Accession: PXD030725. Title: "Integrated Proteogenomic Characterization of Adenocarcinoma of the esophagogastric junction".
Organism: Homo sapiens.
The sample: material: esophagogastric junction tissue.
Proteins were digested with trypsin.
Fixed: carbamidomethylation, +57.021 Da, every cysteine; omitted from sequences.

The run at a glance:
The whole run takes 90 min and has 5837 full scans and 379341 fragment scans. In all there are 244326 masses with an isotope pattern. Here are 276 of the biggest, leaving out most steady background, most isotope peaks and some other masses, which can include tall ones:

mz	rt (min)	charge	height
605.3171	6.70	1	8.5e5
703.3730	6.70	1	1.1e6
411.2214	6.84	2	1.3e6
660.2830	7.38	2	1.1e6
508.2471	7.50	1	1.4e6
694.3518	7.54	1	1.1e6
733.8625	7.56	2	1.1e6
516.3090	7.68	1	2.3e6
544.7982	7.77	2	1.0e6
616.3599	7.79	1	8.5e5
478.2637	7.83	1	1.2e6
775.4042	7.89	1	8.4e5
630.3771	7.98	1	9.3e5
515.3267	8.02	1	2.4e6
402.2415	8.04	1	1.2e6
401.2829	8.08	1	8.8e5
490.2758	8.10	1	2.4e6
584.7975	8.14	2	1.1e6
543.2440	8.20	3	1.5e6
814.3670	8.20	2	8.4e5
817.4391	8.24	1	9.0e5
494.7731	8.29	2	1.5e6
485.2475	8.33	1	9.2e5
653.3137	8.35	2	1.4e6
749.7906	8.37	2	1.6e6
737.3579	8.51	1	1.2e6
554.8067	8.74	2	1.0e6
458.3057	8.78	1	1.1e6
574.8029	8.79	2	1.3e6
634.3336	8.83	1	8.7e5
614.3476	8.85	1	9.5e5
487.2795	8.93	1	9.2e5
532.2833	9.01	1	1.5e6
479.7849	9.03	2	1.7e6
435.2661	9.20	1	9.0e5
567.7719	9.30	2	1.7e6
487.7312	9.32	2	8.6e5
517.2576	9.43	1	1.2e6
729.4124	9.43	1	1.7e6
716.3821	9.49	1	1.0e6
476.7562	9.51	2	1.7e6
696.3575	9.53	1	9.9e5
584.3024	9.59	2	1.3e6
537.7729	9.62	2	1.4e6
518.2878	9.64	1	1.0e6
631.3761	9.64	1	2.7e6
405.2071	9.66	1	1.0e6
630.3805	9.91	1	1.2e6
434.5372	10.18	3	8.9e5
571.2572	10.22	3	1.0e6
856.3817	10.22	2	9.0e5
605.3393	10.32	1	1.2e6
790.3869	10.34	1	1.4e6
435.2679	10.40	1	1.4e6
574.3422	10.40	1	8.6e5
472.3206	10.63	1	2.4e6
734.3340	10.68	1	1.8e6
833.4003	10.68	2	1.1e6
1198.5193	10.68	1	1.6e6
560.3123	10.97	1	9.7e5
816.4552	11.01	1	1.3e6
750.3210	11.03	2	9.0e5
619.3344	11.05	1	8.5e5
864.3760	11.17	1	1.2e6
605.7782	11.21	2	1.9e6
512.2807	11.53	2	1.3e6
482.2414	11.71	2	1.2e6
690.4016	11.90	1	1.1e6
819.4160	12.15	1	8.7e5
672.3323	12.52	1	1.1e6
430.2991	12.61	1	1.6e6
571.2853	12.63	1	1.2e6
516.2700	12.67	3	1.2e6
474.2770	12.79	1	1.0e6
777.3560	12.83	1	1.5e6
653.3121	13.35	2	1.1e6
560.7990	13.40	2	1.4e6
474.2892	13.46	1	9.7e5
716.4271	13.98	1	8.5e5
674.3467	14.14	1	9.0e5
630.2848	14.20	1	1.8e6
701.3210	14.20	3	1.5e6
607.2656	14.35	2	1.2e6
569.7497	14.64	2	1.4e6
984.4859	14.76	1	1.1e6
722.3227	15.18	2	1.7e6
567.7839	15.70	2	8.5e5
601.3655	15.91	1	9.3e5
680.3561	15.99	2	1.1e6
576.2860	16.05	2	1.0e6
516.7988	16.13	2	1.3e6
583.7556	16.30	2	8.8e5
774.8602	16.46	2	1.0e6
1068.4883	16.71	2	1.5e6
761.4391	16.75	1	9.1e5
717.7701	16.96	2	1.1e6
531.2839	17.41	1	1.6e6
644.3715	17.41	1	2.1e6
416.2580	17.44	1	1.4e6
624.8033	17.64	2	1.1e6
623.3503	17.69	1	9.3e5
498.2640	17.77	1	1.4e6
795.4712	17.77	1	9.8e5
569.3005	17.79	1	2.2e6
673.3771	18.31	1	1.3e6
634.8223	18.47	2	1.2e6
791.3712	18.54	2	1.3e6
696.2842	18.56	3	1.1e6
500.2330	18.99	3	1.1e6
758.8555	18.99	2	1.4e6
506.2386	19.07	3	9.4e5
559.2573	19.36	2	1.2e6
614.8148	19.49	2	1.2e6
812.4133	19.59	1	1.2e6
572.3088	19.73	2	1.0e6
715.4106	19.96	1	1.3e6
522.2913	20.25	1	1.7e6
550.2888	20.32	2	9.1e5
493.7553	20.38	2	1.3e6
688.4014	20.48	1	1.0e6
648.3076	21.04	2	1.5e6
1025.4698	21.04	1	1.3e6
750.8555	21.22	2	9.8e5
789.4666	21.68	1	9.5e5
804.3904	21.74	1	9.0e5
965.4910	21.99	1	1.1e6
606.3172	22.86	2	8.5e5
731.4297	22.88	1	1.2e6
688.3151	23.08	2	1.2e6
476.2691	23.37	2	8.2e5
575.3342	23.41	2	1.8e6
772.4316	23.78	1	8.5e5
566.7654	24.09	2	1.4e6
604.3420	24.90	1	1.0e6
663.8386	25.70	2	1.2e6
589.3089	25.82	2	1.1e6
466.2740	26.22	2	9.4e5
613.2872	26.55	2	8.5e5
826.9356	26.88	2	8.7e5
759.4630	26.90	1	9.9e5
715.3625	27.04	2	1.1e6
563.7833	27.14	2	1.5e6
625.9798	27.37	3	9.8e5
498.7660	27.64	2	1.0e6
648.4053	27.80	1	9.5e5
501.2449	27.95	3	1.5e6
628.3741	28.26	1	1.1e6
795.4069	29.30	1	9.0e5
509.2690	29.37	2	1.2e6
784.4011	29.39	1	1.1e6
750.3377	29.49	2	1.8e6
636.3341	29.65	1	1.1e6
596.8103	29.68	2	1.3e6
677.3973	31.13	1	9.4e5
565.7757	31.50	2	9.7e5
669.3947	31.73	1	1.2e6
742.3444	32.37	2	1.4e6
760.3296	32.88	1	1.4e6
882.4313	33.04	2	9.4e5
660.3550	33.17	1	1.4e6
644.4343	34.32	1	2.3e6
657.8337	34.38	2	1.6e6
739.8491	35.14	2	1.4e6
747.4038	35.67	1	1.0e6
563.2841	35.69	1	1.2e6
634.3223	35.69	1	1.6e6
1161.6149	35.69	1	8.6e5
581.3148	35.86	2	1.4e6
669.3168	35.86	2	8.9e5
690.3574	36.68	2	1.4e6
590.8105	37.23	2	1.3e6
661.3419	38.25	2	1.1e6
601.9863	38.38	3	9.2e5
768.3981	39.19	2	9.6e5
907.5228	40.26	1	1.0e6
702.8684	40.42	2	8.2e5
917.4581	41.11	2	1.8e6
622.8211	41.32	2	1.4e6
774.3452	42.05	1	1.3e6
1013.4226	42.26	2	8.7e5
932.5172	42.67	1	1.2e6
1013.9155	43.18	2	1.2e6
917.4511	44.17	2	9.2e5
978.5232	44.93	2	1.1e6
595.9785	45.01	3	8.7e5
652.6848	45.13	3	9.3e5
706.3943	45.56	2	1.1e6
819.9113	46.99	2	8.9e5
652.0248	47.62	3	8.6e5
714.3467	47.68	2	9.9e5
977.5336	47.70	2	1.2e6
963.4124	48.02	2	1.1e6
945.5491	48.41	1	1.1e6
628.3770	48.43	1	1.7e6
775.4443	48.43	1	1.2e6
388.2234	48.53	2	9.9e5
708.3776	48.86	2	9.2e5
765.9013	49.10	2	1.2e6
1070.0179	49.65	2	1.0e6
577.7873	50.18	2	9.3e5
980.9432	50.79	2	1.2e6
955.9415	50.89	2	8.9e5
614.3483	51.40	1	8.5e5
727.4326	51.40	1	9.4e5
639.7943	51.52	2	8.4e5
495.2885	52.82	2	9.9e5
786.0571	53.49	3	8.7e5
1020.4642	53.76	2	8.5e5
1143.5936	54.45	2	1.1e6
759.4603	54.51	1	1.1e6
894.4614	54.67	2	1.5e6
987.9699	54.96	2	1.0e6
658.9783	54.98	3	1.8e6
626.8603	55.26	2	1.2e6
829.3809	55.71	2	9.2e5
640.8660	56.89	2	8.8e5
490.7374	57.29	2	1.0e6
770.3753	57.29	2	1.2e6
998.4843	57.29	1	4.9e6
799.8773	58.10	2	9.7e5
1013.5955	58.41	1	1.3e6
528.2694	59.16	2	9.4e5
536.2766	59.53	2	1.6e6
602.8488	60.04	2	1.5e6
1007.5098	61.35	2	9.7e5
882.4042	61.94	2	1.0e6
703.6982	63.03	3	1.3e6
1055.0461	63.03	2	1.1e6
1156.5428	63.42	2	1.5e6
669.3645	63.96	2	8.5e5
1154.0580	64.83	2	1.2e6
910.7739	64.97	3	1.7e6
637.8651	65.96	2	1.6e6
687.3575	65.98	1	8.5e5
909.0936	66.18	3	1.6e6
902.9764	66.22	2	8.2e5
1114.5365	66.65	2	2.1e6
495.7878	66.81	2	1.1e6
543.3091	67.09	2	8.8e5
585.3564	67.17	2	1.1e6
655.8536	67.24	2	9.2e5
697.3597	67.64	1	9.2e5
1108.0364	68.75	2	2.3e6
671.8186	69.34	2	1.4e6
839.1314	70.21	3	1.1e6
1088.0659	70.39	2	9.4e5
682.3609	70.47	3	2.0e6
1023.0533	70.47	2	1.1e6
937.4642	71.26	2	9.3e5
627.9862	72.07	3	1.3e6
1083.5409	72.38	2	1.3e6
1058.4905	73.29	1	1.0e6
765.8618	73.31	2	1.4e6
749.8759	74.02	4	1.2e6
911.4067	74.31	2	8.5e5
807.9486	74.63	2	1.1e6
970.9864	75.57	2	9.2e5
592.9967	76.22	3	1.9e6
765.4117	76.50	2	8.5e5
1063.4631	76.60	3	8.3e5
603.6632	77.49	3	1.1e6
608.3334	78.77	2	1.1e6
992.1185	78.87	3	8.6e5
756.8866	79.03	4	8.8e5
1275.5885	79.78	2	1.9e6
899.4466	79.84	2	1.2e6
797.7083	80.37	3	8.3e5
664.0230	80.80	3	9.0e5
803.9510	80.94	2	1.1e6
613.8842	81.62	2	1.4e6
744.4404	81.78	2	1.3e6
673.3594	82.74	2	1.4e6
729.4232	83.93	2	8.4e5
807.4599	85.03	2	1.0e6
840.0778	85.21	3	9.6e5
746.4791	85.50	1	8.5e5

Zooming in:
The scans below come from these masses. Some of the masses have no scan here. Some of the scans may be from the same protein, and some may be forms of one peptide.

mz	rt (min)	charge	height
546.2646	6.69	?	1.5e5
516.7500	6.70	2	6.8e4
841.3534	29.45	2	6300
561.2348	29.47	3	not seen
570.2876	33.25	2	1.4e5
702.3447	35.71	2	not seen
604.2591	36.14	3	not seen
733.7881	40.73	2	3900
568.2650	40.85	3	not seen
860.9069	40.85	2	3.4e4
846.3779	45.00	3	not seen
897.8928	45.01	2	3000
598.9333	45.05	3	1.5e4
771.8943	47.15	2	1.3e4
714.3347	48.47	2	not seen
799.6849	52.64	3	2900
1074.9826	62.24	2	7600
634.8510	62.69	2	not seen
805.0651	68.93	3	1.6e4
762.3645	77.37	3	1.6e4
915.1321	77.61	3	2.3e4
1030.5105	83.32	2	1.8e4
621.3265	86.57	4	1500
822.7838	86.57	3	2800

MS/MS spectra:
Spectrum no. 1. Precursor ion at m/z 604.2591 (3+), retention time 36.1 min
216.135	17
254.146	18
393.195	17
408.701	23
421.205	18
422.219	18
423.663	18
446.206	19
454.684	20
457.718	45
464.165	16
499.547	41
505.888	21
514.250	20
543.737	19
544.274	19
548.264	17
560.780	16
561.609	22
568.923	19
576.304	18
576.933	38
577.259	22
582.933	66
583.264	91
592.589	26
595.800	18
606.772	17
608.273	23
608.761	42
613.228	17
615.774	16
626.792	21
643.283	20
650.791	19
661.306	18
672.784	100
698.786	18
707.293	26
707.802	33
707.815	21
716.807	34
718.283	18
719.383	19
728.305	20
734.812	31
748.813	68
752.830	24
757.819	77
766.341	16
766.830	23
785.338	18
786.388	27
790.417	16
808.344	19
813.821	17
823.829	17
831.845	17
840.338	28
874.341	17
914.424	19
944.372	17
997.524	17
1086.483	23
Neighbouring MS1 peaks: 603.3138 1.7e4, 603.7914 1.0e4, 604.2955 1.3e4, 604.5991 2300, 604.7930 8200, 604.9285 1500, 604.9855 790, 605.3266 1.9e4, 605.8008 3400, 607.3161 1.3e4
Peptide call: SKDHFGLEGDEESTM(+15.99)L - 0.99
Peaks accounted for:
216.135 → b2
393.195 → b7^2
457.718 → b8^2
543.737 → b10^2
582.933 → precursor-CH4SO^3
583.264 → precursor-CH4SO^3 iso1
608.273 → b11^2
661.306 → y6-CH4SO
672.784 → b12^2
707.293 → y6-H2O
707.802 → b13-NH3^2
757.819 → b14-H2O^2
766.830 → b14^2
831.845 → b15-NH3^2
840.338 → y7
914.424 → b8
1086.483 → b10

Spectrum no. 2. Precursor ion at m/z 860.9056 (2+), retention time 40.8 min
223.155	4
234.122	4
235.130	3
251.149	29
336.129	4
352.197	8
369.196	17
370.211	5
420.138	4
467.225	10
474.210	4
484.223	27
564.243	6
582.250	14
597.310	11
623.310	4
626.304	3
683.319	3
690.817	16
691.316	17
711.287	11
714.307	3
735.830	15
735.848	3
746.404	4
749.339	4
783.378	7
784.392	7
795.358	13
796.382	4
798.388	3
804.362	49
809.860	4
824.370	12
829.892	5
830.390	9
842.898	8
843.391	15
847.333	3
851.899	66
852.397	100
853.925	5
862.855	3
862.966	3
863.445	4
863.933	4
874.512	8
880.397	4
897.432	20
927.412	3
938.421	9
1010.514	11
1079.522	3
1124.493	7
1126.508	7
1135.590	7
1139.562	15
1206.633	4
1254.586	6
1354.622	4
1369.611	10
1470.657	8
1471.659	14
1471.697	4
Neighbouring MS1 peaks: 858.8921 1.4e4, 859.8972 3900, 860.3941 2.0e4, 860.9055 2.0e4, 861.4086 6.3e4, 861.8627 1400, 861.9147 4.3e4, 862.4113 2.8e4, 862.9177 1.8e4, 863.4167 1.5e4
Peptide call: LHTDDELNWLDHGR - 0.99
Peaks accounted for:
223.155 → a2
251.149 → b2
352.197 → b3
369.196 → y3
467.225 → b4
484.223 → y4
564.243 → b5-H2O
582.250 → b5
597.310 → y5
711.287 → b6
735.830 → y12^2
783.378 → y6
795.358 → y13-H2O^2
796.382 → a7
804.362 → y13^2
824.370 → b7
851.899 → precursor-H2O^2
852.397 → precursor-NH3^2
880.397 → y7-NH3
897.432 → y7
938.421 → b8
1010.514 → y8
1124.493 → b9
1139.562 → y9
1254.586 → y10
1369.611 → y11
1470.657 → y12
1471.659 → b12-H2O

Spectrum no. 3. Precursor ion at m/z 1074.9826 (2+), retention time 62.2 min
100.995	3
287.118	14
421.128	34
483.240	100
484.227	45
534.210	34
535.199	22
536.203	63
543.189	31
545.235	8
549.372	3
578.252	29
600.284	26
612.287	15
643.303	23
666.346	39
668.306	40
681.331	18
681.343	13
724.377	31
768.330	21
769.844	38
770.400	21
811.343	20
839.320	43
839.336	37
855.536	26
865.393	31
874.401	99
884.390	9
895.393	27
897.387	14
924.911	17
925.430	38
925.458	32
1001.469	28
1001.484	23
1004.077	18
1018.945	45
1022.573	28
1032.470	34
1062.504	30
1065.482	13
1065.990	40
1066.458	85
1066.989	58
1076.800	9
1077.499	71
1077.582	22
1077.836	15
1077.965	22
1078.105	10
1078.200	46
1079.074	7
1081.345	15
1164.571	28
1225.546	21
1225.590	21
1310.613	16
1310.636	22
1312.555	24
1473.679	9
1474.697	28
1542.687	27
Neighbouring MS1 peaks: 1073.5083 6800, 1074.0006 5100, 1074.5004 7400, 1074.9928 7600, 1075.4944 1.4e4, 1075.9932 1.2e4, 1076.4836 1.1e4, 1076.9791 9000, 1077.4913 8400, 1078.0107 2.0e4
Peptide call: ICEMAAYFTHSNLQPVHM - 0.99
Peaks accounted for:
287.118 → y2
483.240 → y4
534.210 → b4
724.377 → y6
769.844 → b13^2
839.336 → b7
865.393 → y15-NH3^2
925.458 → y8
1062.504 → y9
1065.990 → precursor-H2O^2
1066.458 → precursor-NH3^2
1310.636 → y11
1473.679 → y12

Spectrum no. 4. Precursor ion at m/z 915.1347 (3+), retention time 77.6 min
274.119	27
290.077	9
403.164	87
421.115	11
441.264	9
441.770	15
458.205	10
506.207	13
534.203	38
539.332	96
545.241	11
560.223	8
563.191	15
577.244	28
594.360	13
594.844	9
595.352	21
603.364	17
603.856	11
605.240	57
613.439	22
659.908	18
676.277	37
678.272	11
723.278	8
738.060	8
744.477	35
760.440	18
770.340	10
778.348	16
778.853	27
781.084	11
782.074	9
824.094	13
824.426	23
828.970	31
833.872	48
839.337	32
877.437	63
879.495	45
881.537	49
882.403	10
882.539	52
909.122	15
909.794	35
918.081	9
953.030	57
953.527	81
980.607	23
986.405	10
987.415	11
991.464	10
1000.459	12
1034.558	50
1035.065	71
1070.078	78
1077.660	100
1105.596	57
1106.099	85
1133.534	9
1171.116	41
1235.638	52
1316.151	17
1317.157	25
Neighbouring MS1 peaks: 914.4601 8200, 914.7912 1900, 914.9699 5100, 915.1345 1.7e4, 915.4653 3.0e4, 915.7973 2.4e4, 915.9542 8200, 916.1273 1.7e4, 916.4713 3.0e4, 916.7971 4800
Compared with scan 3, this peptide measures about 594.43 Da heavier. The peaks in common include that scan's b4 and b7. Moved by the same mass: that scan's y2 to 881.537 (y7 here), y4 to 1077.660 (y9 here).
Peptide call: ICEMAAYFTHSNLQPVHMILVLR - 0.99
Peaks accounted for:
274.119 → b2
403.164 → b3
506.207 → a4
534.203 → b4
539.332 → y9^2
577.244 → a5
594.844 → y10-NH3^2
603.364 → y10^2
605.240 → b5
613.439 → y5
659.908 → y11^2
676.277 → b6
744.477 → y6
760.440 → y13^2
781.084 → y20^3
824.094 → y21^3
824.426 → y21^3 iso1
828.970 → y14^2
833.872 → b14^2
839.337 → b7
877.437 → y22^3
879.495 → y15^2
881.537 → y7
882.403 → b15^2
882.539 → y7 iso1
909.122 → precursor-H2O^3
953.030 → y16^2
953.527 → y16^2 iso1
980.607 → y8
986.405 → b8
987.415 → b8 iso1
1000.459 → b17^2
1034.558 → y17^2
1035.065 → y17^2 iso1
1070.078 → y18^2
1077.660 → y9
1105.596 → y19^2
1106.099 → y19^2 iso1
1171.116 → y20^2
1235.638 → y21^2

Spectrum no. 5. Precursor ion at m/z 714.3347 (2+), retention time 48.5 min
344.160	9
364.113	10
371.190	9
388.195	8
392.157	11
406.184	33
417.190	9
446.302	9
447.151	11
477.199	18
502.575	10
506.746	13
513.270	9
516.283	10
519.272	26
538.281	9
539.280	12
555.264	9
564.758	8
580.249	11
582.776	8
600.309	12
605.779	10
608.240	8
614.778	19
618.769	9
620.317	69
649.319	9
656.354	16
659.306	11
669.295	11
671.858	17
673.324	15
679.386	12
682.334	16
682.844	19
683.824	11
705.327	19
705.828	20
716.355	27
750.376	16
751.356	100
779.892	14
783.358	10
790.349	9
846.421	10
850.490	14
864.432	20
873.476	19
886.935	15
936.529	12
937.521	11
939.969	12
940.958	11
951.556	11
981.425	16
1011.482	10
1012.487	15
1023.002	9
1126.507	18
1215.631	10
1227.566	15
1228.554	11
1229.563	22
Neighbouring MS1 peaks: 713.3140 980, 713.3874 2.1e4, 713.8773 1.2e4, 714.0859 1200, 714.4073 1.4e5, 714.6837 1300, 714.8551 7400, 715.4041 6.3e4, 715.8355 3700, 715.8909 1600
Peptide call: TVTDM(+15.99)LMTICAR - 0.99
Peaks accounted for:
364.113 → int(TDM(+15.99))
406.184 → y3
417.190 → b4
477.199 → int(TDM(+15.99)L)
519.272 → y4
605.779 → y10-NH3^2
620.317 → y5
659.306 → b6-H2O
682.334 → precursor-CH4SO^2
705.327 → precursor-H2O^2
705.828 → precursor-NH3^2
751.356 → y6
790.349 → b7-H2O
846.421 → y7-H2O
864.432 → y7
1011.482 → y8
1126.507 → y9
1227.566 → y10

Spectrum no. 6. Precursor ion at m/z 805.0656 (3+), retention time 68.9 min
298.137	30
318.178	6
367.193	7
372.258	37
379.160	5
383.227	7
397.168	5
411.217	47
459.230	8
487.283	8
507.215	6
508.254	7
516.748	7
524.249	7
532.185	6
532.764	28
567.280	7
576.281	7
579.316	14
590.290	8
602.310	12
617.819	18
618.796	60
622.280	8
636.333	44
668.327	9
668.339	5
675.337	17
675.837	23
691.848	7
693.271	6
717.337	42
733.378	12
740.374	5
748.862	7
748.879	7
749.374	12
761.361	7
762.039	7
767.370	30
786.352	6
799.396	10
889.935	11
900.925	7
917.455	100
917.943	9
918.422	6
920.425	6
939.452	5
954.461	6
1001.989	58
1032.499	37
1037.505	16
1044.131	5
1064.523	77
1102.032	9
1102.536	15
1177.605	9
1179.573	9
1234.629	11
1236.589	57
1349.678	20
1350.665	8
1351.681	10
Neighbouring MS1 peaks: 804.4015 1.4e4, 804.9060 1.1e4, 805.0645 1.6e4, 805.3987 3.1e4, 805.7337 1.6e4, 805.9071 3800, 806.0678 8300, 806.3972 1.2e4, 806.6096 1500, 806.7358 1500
Peptide call: IPEAPAGPPSDFGLFLSDDDPKK - 0.80 / PIEAPAGPPSDFGLFLSDDDPKK - 0.15
The order of two neighbouring residues is in doubt.
Peaks accounted for (top candidate):
298.137 → int(PEA)
318.178 → int(FGL)
372.258 → y3
383.227 → a4
397.168 → int(PPSD)
411.217 → b4
459.230 → y8^2
487.283 → y4
524.249 → y9-NH3^2
532.764 → y9^2
579.316 → b6
602.310 → y5
617.819 → y11^2
636.333 → b7
717.337 → y6
733.378 → b8
748.862 → y13^2
767.370 → y22^3
786.352 → y7-H2O
799.396 → precursor-NH3^3
917.455 → b10
917.943 → y17^2
1001.989 → y19^2
1032.499 → b11
1037.505 → y20^2
1064.523 → y9
1102.032 → y21^2
1102.536 → y21^2 iso1
1177.605 → y10
1179.573 → b12
1234.629 → y11
1236.589 → b13
1349.678 → b14

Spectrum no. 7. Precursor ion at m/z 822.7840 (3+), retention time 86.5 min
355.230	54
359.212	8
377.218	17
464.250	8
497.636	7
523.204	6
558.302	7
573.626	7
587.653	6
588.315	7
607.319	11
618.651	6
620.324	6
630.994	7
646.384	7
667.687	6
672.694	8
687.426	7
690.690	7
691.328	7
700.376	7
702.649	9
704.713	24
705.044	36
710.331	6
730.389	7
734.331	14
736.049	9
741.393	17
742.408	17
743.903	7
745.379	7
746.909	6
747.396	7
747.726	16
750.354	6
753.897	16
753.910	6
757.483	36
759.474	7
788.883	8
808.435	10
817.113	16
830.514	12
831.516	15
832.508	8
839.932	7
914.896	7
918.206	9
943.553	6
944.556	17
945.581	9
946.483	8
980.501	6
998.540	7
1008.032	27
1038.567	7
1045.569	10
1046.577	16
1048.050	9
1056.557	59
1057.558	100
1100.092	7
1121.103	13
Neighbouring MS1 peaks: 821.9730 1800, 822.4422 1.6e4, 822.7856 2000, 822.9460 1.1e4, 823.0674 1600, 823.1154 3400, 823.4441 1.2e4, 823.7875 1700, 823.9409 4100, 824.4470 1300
Peptide call: LLQPPAPIMPLDTNWPLLTVSK plus a sodium ion in place of a proton (+21.982 Da), site not determined - 0.40
Peaks accounted for:
355.230 → b3
747.396 → y20^3
747.726 → y20^3 iso1
757.483 → y7
817.113 → precursor-NH3^3
830.514 → b8
943.553 → y8
1008.032 → y18^2
1048.050 → y19-NH3^2
1056.557 → y19^2

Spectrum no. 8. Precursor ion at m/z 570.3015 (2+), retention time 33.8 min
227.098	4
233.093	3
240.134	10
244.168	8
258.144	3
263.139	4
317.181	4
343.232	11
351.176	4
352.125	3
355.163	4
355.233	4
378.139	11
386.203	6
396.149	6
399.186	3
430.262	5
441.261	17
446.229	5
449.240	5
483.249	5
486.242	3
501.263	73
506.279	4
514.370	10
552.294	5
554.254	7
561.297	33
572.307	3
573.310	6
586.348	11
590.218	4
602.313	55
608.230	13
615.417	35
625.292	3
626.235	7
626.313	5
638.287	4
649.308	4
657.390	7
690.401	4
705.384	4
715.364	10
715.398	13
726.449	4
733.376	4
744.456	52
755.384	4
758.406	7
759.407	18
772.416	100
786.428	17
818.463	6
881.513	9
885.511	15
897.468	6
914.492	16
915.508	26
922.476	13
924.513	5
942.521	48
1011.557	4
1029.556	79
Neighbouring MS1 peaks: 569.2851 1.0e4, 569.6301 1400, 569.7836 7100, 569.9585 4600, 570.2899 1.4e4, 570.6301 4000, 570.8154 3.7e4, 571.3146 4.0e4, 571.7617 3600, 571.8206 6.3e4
Peptide call: EEHETLLLR - 0.99
Peaks accounted for:
378.139 → b3-H2O
396.149 → b3
441.261 → y7^2
483.249 → b8^2
514.370 → y4
561.297 → precursor-H2O^2
608.230 → b5-H2O
615.417 → y5
626.235 → b5
726.449 → y6-H2O
744.456 → y6
881.513 → y7

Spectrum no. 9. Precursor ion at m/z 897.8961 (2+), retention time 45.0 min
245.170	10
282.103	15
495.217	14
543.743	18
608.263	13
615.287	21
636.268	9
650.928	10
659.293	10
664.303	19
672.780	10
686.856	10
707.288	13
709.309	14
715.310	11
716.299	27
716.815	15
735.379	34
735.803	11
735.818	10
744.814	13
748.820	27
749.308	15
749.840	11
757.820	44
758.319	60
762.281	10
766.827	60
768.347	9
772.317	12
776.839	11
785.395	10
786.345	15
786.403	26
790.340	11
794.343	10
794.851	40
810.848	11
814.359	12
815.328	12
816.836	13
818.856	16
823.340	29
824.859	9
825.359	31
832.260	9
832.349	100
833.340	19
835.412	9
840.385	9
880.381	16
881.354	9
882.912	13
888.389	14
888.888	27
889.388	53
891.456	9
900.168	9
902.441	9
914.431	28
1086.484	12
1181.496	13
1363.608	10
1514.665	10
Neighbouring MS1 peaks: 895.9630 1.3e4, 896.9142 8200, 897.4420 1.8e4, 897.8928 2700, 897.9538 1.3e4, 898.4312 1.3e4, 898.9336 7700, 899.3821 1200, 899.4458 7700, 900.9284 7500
Compared with scan 1, this peptide measures about 15.98 Da lighter. The peaks in common include scan 1's b8, b10, b10^2, b11^2, b12^2 and b14^2.
Peptide call: SKDHFGLEGDEESTML - 0.99
Peaks accounted for:
543.743 → b10^2
608.263 → b11^2
615.287 → b5
672.780 → b12^2
707.288 → b13-H2O^2
709.309 → y6
716.299 → b13^2
757.820 → b14-H2O^2
758.319 → b14-NH3^2
766.827 → b14^2
785.395 → b7
790.340 → y14^2
823.340 → b15-H2O^2
832.349 → b15^2
881.354 → y8
888.888 → precursor-H2O^2
889.388 → precursor-NH3^2
914.431 → b8
1086.484 → b10
1514.665 → b14-H2O

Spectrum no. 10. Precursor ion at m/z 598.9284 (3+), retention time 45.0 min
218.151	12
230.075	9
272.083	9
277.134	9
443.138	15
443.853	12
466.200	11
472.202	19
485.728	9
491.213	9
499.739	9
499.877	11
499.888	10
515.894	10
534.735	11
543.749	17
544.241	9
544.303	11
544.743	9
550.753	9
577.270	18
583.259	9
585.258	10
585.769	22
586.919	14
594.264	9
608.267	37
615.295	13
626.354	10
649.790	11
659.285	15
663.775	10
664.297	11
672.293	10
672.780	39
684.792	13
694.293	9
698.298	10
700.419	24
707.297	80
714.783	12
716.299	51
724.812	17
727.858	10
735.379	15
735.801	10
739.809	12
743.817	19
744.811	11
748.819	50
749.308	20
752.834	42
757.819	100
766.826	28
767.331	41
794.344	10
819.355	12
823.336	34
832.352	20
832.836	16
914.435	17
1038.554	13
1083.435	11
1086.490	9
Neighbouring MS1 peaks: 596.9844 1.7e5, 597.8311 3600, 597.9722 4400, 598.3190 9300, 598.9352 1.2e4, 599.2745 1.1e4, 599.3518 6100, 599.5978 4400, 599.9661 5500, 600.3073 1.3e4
The same neutral mass as scan 9, in a different charge state and at about the same time. Shared peaks include that scan's b8, b10, b10^2, b11^2, b12^2, b13^2, b14^2 and b15^2.
Peptide call: SKDHFGLEGDEESTML - 0.99
Peaks accounted for:
534.735 → b10-H2O^2
543.749 → b10^2
608.267 → b11^2
615.295 → b5
663.775 → b12-H2O^2
672.780 → b12^2
707.297 → b13-H2O^2
716.299 → b13^2
757.819 → b14-H2O^2
766.826 → b14^2
767.331 → b14^2 iso1
823.336 → b15-H2O^2
832.352 → b15^2
914.435 → b8
1086.490 → b10

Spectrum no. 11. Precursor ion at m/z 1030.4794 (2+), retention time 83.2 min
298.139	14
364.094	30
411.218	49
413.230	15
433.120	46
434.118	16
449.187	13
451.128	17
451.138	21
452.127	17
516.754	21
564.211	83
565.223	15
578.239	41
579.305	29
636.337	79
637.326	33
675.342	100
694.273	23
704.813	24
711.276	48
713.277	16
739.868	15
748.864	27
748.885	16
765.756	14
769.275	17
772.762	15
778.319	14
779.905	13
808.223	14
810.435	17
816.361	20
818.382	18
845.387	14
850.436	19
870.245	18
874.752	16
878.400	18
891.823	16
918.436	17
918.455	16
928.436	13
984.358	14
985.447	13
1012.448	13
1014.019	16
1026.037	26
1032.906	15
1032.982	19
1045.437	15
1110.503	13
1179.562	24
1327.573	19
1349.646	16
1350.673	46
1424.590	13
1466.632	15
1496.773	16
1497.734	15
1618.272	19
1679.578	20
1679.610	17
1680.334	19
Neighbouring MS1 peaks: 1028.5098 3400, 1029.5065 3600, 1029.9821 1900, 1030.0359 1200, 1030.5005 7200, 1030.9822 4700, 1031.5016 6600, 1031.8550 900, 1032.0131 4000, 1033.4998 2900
Peptide call: IPEAPAGPPSDFGLFLSDDD - 0.90
Peaks accounted for:
298.139 → int(PEA)
364.094 → y3
411.218 → b4
433.120 → y4-H2O
451.128 → y4
564.211 → y5
579.305 → b6
636.337 → b7
711.276 → y6
1179.562 → b12
1327.573 → y12
1349.646 → b14
1424.590 → y13

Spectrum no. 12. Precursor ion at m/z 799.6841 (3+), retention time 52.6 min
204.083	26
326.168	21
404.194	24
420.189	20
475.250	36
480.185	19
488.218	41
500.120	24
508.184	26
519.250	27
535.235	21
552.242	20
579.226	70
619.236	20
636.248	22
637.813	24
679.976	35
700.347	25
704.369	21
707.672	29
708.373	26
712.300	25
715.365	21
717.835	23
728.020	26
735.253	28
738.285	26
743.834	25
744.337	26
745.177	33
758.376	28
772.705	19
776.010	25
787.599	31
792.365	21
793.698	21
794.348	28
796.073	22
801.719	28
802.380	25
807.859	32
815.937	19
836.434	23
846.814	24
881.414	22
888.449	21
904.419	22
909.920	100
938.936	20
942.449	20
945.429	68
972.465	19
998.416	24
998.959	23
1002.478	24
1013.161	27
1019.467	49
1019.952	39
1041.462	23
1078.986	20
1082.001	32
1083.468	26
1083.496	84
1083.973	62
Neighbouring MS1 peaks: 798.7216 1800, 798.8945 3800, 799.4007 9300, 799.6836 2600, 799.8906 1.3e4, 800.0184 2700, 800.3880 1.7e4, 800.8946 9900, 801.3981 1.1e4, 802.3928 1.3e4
Peptide call: ACEFAGFQCQIQFGPHN(+0.98)EQK - 0.20 / ACEFAGFQCQIQFGPHNEQ(+0.98)K - 0.10
The site of the modification is ambiguous.
Peaks accounted for (top candidate):
204.083 → a2
404.194 → int(AGFQ)
508.184 → b4
519.250 → y4
579.226 → b5
636.248 → b6
743.834 → y12^2
744.337 → y12^2 iso1
776.010 → y19^3
792.365 → y7-H2O
807.859 → y13^2
881.414 → y14^2
909.920 → y15^2
945.429 → y16^2
1083.496 → y18^2

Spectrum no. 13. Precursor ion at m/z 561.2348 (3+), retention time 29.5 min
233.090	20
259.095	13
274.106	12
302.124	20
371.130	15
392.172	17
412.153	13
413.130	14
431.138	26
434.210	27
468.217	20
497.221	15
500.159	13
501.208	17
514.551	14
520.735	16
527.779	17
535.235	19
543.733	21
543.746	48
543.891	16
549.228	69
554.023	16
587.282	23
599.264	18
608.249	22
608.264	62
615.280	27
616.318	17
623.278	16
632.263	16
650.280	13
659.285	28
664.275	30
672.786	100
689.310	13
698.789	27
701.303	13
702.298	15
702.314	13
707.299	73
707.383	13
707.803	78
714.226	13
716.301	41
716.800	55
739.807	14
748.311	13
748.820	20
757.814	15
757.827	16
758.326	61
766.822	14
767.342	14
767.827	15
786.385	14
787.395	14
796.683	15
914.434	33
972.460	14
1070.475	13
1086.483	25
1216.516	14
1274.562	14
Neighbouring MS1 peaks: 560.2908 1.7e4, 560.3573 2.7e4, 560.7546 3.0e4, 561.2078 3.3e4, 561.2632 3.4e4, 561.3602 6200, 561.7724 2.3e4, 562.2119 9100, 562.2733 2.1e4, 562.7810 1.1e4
Relative to scan 10, this peptide measures about 113.08 Da lighter. Recurring here: scan 10's b8, b10, b10^2, b11^2, b12^2, b13^2 and b14^2.
Peptide call: SKDHFGLEGDEESTM - 0.99
Peaks accounted for:
233.090 → y2-H2O
431.138 → int(EGDE)
468.217 → b4
535.235 → b10-NH3^2
543.746 → b10^2
599.264 → b11-H2O^2
608.264 → b11^2
615.280 → b5
664.275 → b12-NH3^2
672.786 → b12^2
707.299 → b13-H2O^2
707.803 → b13-H2O^2 iso1
716.301 → b13^2
716.800 → b13^2 iso1
757.827 → b14-H2O^2
766.822 → b14^2
914.434 → b8
1086.483 → b10

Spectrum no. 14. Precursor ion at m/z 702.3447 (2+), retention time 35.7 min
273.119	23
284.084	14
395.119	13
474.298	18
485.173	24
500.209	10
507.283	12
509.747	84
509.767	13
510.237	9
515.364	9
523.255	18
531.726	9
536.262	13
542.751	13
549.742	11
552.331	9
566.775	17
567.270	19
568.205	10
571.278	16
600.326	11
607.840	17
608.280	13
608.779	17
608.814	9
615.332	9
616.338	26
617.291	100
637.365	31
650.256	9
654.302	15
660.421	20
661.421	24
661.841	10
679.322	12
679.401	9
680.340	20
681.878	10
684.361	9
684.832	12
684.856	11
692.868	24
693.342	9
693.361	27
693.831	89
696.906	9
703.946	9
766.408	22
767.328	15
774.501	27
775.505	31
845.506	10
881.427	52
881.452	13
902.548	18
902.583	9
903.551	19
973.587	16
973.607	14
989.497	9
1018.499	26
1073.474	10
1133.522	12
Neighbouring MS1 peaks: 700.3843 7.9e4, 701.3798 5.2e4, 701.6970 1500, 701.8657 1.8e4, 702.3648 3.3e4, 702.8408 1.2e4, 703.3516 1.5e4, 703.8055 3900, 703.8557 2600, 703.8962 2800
Peptide call: GITNHDEYSLVR - 0.99
Peaks accounted for:
474.298 → y4
500.209 → b9-H2O^2
509.747 → y8^2
523.255 → b5
566.775 → y9^2
608.280 → y10-H2O^2
608.779 → y10-NH3^2
617.291 → y10^2
637.365 → y5
693.342 → precursor-H2O^2
693.831 → precursor-NH3^2
766.408 → y6
767.328 → b7
881.427 → y7
1018.499 → y8

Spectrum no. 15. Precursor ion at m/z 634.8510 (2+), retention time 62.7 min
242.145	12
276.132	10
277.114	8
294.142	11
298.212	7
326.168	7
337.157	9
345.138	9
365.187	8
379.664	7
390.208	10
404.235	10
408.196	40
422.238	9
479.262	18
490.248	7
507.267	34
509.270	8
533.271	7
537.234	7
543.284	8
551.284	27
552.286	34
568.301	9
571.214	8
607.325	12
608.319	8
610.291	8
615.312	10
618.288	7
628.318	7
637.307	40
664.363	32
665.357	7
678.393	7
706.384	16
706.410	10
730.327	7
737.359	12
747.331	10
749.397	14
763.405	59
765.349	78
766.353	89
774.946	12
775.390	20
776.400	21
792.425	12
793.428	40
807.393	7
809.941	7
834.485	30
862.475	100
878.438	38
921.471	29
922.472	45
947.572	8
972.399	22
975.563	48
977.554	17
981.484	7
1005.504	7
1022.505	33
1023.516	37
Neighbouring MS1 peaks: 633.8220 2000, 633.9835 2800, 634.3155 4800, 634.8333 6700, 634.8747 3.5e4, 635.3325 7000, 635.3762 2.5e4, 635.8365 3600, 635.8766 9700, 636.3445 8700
Peptide call: LLHDQVGVIQF - 0.99
Peaks accounted for:
276.132 → y2-H2O
277.114 → y2-NH3
294.142 → y2
390.208 → y3-NH3
479.262 → b4
607.325 → b5
678.393 → a6
706.384 → b6
763.405 → b7
834.485 → a8
862.475 → b8
975.563 → b9

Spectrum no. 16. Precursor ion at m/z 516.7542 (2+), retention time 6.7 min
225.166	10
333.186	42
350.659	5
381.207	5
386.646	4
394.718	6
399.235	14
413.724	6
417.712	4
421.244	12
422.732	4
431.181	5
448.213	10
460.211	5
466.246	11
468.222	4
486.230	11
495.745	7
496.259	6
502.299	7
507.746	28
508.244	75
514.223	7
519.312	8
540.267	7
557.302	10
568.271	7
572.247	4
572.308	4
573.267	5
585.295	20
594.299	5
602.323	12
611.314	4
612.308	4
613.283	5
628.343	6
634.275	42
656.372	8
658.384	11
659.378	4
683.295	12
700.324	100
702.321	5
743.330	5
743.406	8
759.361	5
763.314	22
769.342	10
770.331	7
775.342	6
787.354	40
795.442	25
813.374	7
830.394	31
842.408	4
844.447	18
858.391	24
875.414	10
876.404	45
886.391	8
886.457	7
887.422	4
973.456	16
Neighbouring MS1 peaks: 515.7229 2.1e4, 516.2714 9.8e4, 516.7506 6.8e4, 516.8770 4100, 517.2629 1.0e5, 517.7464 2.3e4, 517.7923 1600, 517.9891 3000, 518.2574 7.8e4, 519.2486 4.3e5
Peptide call: RLEGEDSAR - 0.99
Peaks accounted for:
333.186 → y3
399.235 → b3
431.181 → y4-NH3
448.213 → y4
507.746 → precursor-H2O^2
508.244 → precursor-NH3^2
557.302 → a5
568.271 → b5-NH3
585.295 → b5
634.275 → y6
683.295 → b6-NH3
700.324 → b6
759.361 → a7
763.314 → y7
769.342 → b7-H2O
770.331 → b7-NH3
787.354 → b7
830.394 → a8
858.391 → b8
876.404 → y8

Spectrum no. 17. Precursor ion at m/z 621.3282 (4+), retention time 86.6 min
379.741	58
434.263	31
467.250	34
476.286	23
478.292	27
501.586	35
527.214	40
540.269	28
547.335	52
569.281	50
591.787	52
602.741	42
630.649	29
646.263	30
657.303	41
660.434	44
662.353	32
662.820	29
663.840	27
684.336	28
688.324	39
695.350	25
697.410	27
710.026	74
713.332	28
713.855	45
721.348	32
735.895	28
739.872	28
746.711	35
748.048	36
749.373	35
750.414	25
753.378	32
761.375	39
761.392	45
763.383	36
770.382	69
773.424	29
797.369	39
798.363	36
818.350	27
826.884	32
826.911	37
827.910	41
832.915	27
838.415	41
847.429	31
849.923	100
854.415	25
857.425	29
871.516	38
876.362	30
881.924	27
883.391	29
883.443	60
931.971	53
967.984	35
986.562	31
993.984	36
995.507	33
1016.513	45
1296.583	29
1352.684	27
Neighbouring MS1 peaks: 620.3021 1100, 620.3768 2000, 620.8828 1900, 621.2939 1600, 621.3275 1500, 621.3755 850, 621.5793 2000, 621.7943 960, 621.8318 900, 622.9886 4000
Peptide call: LLQPPAPIMPLDTNWPLLTVSK with a calcium ion in place of two protons (+37.947 Da) (unlocalised) - 0.40
Peaks accounted for:
434.263 → y4
547.335 → y5
660.434 → y6
761.392 → y13^2
826.911 → y14^2
883.443 → y15^2
931.971 → y16^2

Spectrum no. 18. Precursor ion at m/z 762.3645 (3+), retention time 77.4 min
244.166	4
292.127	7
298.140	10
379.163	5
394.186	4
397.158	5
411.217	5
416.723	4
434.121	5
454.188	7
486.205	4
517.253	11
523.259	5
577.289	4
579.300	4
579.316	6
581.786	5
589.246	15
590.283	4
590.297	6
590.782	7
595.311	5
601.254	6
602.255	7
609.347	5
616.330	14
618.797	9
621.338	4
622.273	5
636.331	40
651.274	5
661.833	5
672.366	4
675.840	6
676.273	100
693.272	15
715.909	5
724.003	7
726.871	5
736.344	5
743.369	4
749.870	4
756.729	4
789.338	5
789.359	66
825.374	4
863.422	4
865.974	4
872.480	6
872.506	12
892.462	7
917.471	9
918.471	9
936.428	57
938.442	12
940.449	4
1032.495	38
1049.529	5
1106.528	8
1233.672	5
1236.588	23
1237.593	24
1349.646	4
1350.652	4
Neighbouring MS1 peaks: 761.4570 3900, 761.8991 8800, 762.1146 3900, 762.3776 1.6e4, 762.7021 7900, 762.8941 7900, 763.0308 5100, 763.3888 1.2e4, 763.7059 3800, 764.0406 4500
Compared with scan 11, this peptide measures about 225.13 Da heavier. Recurring here: that scan's b4, b6 and b7.
Peptide call: IPEAPAGPPSDFGLFLSDDDPK - 0.99
Peaks accounted for:
244.166 → y2
298.140 → int(PEA)
411.217 → b4
579.316 → b6
589.246 → y5
618.797 → y11-NH3^2
636.331 → b7
676.273 → y6
789.359 → y7
825.374 → y15^2
917.471 → b10
918.471 → b10 iso1
936.428 → y8
1032.495 → b11
1049.529 → y9
1106.528 → y10
1236.588 → b13
1237.593 → b13 iso1

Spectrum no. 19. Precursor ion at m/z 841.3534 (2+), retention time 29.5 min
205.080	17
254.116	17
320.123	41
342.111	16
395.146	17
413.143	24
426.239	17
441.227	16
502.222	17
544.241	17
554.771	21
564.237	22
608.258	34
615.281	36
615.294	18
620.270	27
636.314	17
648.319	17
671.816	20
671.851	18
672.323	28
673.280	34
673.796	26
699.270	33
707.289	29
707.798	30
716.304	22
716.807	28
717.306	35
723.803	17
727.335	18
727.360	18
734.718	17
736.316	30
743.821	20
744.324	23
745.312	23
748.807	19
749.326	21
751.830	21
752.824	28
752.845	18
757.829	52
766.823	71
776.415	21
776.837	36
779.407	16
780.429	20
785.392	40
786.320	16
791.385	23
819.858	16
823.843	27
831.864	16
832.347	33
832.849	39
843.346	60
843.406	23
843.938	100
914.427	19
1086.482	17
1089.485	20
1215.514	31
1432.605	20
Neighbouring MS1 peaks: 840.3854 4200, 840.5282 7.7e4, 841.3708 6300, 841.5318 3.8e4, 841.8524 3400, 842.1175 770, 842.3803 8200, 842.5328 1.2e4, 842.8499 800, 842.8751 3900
The same neutral mass as scan 13, in a different charge state and at about the same time. The peaks in common include that scan's b5, b8, b10, b11^2, b13^2 and b14^2.
Peptide call: SKDHFGLEGDEESTM - 0.99
Peaks accounted for:
320.123 → y3-H2O
608.258 → b11^2
615.294 → b5
672.323 → b6
707.289 → b13-H2O^2
707.798 → b13-NH3^2
716.304 → b13^2
716.807 → b13^2 iso1
717.306 → b13^2 iso2
757.829 → b14-H2O^2
766.823 → b14^2
785.392 → b7
832.347 → precursor-H2O^2
832.849 → precursor-NH3^2
914.427 → b8
1086.482 → b10
1215.514 → b11

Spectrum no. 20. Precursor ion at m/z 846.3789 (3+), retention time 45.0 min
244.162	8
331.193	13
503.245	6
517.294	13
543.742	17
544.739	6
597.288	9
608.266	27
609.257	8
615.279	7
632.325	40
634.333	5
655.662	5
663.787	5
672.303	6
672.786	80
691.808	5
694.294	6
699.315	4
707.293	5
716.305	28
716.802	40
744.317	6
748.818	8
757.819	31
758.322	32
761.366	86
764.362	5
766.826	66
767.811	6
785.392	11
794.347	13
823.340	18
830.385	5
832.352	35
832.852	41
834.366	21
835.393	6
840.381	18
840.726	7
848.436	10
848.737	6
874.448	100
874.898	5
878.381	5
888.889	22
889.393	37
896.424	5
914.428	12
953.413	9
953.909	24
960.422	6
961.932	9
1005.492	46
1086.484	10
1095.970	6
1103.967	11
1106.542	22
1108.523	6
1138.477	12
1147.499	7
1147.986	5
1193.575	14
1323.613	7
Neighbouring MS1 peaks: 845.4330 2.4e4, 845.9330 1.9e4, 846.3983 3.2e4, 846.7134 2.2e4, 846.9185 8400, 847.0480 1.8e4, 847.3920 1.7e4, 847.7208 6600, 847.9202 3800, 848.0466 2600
Compared with scan 9, this peptide measures about 742.34 Da heavier. Recurring here: scan 9's b8, b10, b10^2, b11^2, b12^2, b13^2, b14^2 and b15^2.
Peptide call: SKDHFGLEGDEESTMLEDSVSPK - 0.99
Peaks accounted for:
244.162 → y2
331.193 → y3
503.245 → y9^2
517.294 → y5
543.742 → b10^2
597.288 → y11^2
608.266 → b11^2
615.279 → b5
632.325 → y6
663.787 → b12-H2O^2
672.303 → b6
672.786 → b12^2
707.293 → b13-H2O^2
716.305 → b13^2
716.802 → b13^2 iso1
757.819 → b14-H2O^2
758.322 → b14-NH3^2
761.366 → y7
766.826 → b14^2
785.392 → b7
823.340 → b15-H2O^2
832.352 → b15^2
832.852 → b15^2 iso1
840.381 → precursor-H2O^3
874.448 → y8
888.889 → b16^2
889.393 → b16^2 iso1
896.424 → b8-H2O
914.428 → b8
953.413 → b17^2
961.932 → y18^2
1005.492 → y9
1086.484 → b10
1103.967 → b20^2
1106.542 → y10
1138.477 → b21-H2O^2
1147.499 → b21^2
1193.575 → y11

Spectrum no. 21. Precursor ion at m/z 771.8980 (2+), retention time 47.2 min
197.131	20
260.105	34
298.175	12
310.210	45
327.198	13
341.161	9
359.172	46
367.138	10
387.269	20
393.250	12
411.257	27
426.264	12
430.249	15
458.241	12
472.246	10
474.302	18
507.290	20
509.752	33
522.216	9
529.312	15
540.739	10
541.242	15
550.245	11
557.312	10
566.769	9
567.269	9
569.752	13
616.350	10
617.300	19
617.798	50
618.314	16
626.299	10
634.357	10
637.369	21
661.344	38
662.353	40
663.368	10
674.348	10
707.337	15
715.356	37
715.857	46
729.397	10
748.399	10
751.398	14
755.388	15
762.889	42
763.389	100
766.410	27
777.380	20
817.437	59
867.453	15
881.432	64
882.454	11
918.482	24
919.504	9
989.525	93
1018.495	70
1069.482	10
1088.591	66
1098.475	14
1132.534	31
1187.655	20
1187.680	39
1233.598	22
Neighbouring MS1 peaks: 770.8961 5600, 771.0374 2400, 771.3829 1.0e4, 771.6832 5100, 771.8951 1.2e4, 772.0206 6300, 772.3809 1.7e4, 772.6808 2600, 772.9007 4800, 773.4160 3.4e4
Relative to scan 14, this peptide measures about 139.11 Da heavier. The peaks in common include that scan's y4, y5, y6, y7, y8, y8^2, y9^2 and y10^2. Shifted by that mass: that scan's b5 to 662.353 (b6 here).
Peptide call: (+26.02)-IGITNHDEYSLVR - 0.65
Peaks accounted for:
197.131 → b2
310.210 → b3
367.138 → int(NHD)
387.269 → y3
393.250 → b4-H2O
411.257 → b4
474.302 → y4
507.290 → b5-H2O
509.752 → y8^2
566.769 → y9^2
567.269 → y9^2 iso1
569.752 → b10-H2O^2
617.300 → y10^2
626.299 → b11-H2O^2
637.369 → y5
662.353 → b6
748.399 → y6-H2O
762.889 → precursor-H2O^2
763.389 → precursor-NH3^2
766.410 → y6
777.380 → b7
881.432 → y7
1018.495 → y8
1069.482 → b9
1132.534 → y9
1233.598 → y10

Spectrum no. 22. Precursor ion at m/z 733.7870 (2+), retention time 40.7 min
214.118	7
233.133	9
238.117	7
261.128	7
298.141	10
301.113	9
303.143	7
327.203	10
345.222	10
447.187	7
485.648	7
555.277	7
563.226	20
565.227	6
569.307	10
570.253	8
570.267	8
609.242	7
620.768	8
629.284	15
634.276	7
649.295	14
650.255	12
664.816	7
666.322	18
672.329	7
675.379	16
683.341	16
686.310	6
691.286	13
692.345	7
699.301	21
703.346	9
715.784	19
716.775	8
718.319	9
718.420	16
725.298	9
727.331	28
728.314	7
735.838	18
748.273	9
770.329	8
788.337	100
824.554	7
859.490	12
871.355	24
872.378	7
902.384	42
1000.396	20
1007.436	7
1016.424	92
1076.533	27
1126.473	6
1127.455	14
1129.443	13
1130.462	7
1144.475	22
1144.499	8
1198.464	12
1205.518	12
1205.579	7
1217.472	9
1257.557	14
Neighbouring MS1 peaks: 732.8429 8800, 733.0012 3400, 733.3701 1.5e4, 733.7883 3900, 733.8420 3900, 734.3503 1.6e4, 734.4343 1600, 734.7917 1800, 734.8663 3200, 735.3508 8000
Against scan 13, this peptide measures about 215.12 Da lighter. Shifted by that mass, divided by the ion's charge: that scan's b8 to 699.301 (b6 here), b10 to 871.355 (b8 here), b12^2 to 565.227 (b10^2 here).
Peptide call: DHFGLEGDEESTM - 0.75
Peaks accounted for:
565.227 → b10^2
570.267 → b5
650.255 → b12-H2O^2
699.301 → b6
871.355 → b8
1000.396 → b9
1129.443 → b10
1198.464 → b11-H2O

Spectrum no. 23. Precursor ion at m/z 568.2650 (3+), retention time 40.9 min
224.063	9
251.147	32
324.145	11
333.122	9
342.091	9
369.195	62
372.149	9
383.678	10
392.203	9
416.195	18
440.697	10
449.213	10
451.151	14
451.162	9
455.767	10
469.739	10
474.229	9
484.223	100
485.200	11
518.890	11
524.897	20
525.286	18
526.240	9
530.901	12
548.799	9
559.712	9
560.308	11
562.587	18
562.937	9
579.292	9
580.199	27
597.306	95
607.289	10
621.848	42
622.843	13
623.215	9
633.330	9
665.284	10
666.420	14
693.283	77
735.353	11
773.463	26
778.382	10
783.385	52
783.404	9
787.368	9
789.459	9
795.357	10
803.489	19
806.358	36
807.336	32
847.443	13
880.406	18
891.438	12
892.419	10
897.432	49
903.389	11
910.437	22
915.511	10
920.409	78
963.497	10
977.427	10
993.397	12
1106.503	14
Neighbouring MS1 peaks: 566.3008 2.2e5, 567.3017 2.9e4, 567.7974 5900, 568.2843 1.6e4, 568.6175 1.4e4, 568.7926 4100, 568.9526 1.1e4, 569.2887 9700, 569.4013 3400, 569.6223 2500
Peptide call: LHT(-18.01)DDELNWLDHGR - 0.40 / LHTD(-18.01)DELNWLDHGR - 0.30 / LHTDD(-18.01)ELNWLDHGR - 0.10 / LHTDDE(-18.01)LNWLDHGR - 0.05
The site of the modification is ambiguous.
Peaks accounted for (top candidate):
251.147 → b2
369.195 → y3
383.678 → y6-NH3^2
392.203 → y6^2
449.213 → b4
484.223 → y4
562.587 → precursor-NH3^3
579.292 → y5-H2O
597.306 → y5
665.284 → a6
693.283 → b6
783.385 → y6
795.357 → y13^2
806.358 → b7
880.406 → y7-NH3
892.419 → a8
897.432 → y7
903.389 → b8-NH3
920.409 → b8
1106.503 → b9

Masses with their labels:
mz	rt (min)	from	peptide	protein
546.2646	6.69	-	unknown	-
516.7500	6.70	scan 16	RLEGEDSAR	PCK2
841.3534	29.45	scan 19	SKDHFGLEGDEESTM	TLN1
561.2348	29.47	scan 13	SKDHFGLEGDEESTM	TLN1
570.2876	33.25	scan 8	EEHETLLLR	TLN1
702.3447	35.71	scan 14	GITNHDEYSLVR	TLN1
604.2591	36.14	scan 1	SKDHFGLEGDEESTM(+15.99)L	TLN1
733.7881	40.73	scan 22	DHFGLEGDEESTM (uncertain)	TLN1, if the peptide is right
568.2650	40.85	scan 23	LHT(-18.01)DDELNWLDHGR (site uncertain)	TLN1
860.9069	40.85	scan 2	LHTDDELNWLDHGR	TLN1
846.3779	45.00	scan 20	SKDHFGLEGDEESTMLEDSVSPK	TLN1
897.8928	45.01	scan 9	SKDHFGLEGDEESTML	TLN1
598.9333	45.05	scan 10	SKDHFGLEGDEESTML	TLN1
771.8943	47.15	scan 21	(+26.02)-IGITNHDEYSLVR (uncertain)	TLN1, if the peptide is right
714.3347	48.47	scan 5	TVTDM(+15.99)LMTICAR	TLN1
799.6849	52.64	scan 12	ACEFAGFQCQIQFGPHN(+0.98)EQK (only a guess)	TLN1, if the peptide is right
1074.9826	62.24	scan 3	ICEMAAYFTHSNLQPVHM	COPA
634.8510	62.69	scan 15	LLHDQVGVIQF	COPA
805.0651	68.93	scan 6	IPEAPAGPPSDFGLFLSDDDPKK (uncertain)	TLN1, if the peptide is right
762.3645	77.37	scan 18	IPEAPAGPPSDFGLFLSDDDPK	TLN1
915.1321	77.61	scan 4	ICEMAAYFTHSNLQPVHMILVLR	COPA
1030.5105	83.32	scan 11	IPEAPAGPPSDFGLFLSDDD	TLN1
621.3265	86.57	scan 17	LLQPPAPIMPLDTNWPLLTVSK + a calcium ion in place of two protons (+37.947 Da) (site open) (only a guess)	COPA, if the peptide is right
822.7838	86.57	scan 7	LLQPPAPIMPLDTNWPLLTVSK + a sodium ion in place of a proton (+21.982 Da) (site open) (only a guess)	COPA, if the peptide is right

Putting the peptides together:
- Scans 1, 2, 5, 8, 9, 10, 11, 13, 14, 18, 19, 20 and 23: 9 peptides of Talin-1 (TLN1, Q9Y490). These scans cover residues 36-57, 107-118, 120-131, 165-178, 186-194 and 405-427 of its 2541 residues. Scans 6, 12, 21 and 22 may belong here too.
- Scans 3, 4 and 15: 3 peptides of Coatomer subunit alpha (COPA, P53621). These scans cover residues 942-952 and 1084-1106 of its 1224 residues. Scans 7 and 17 may belong here too.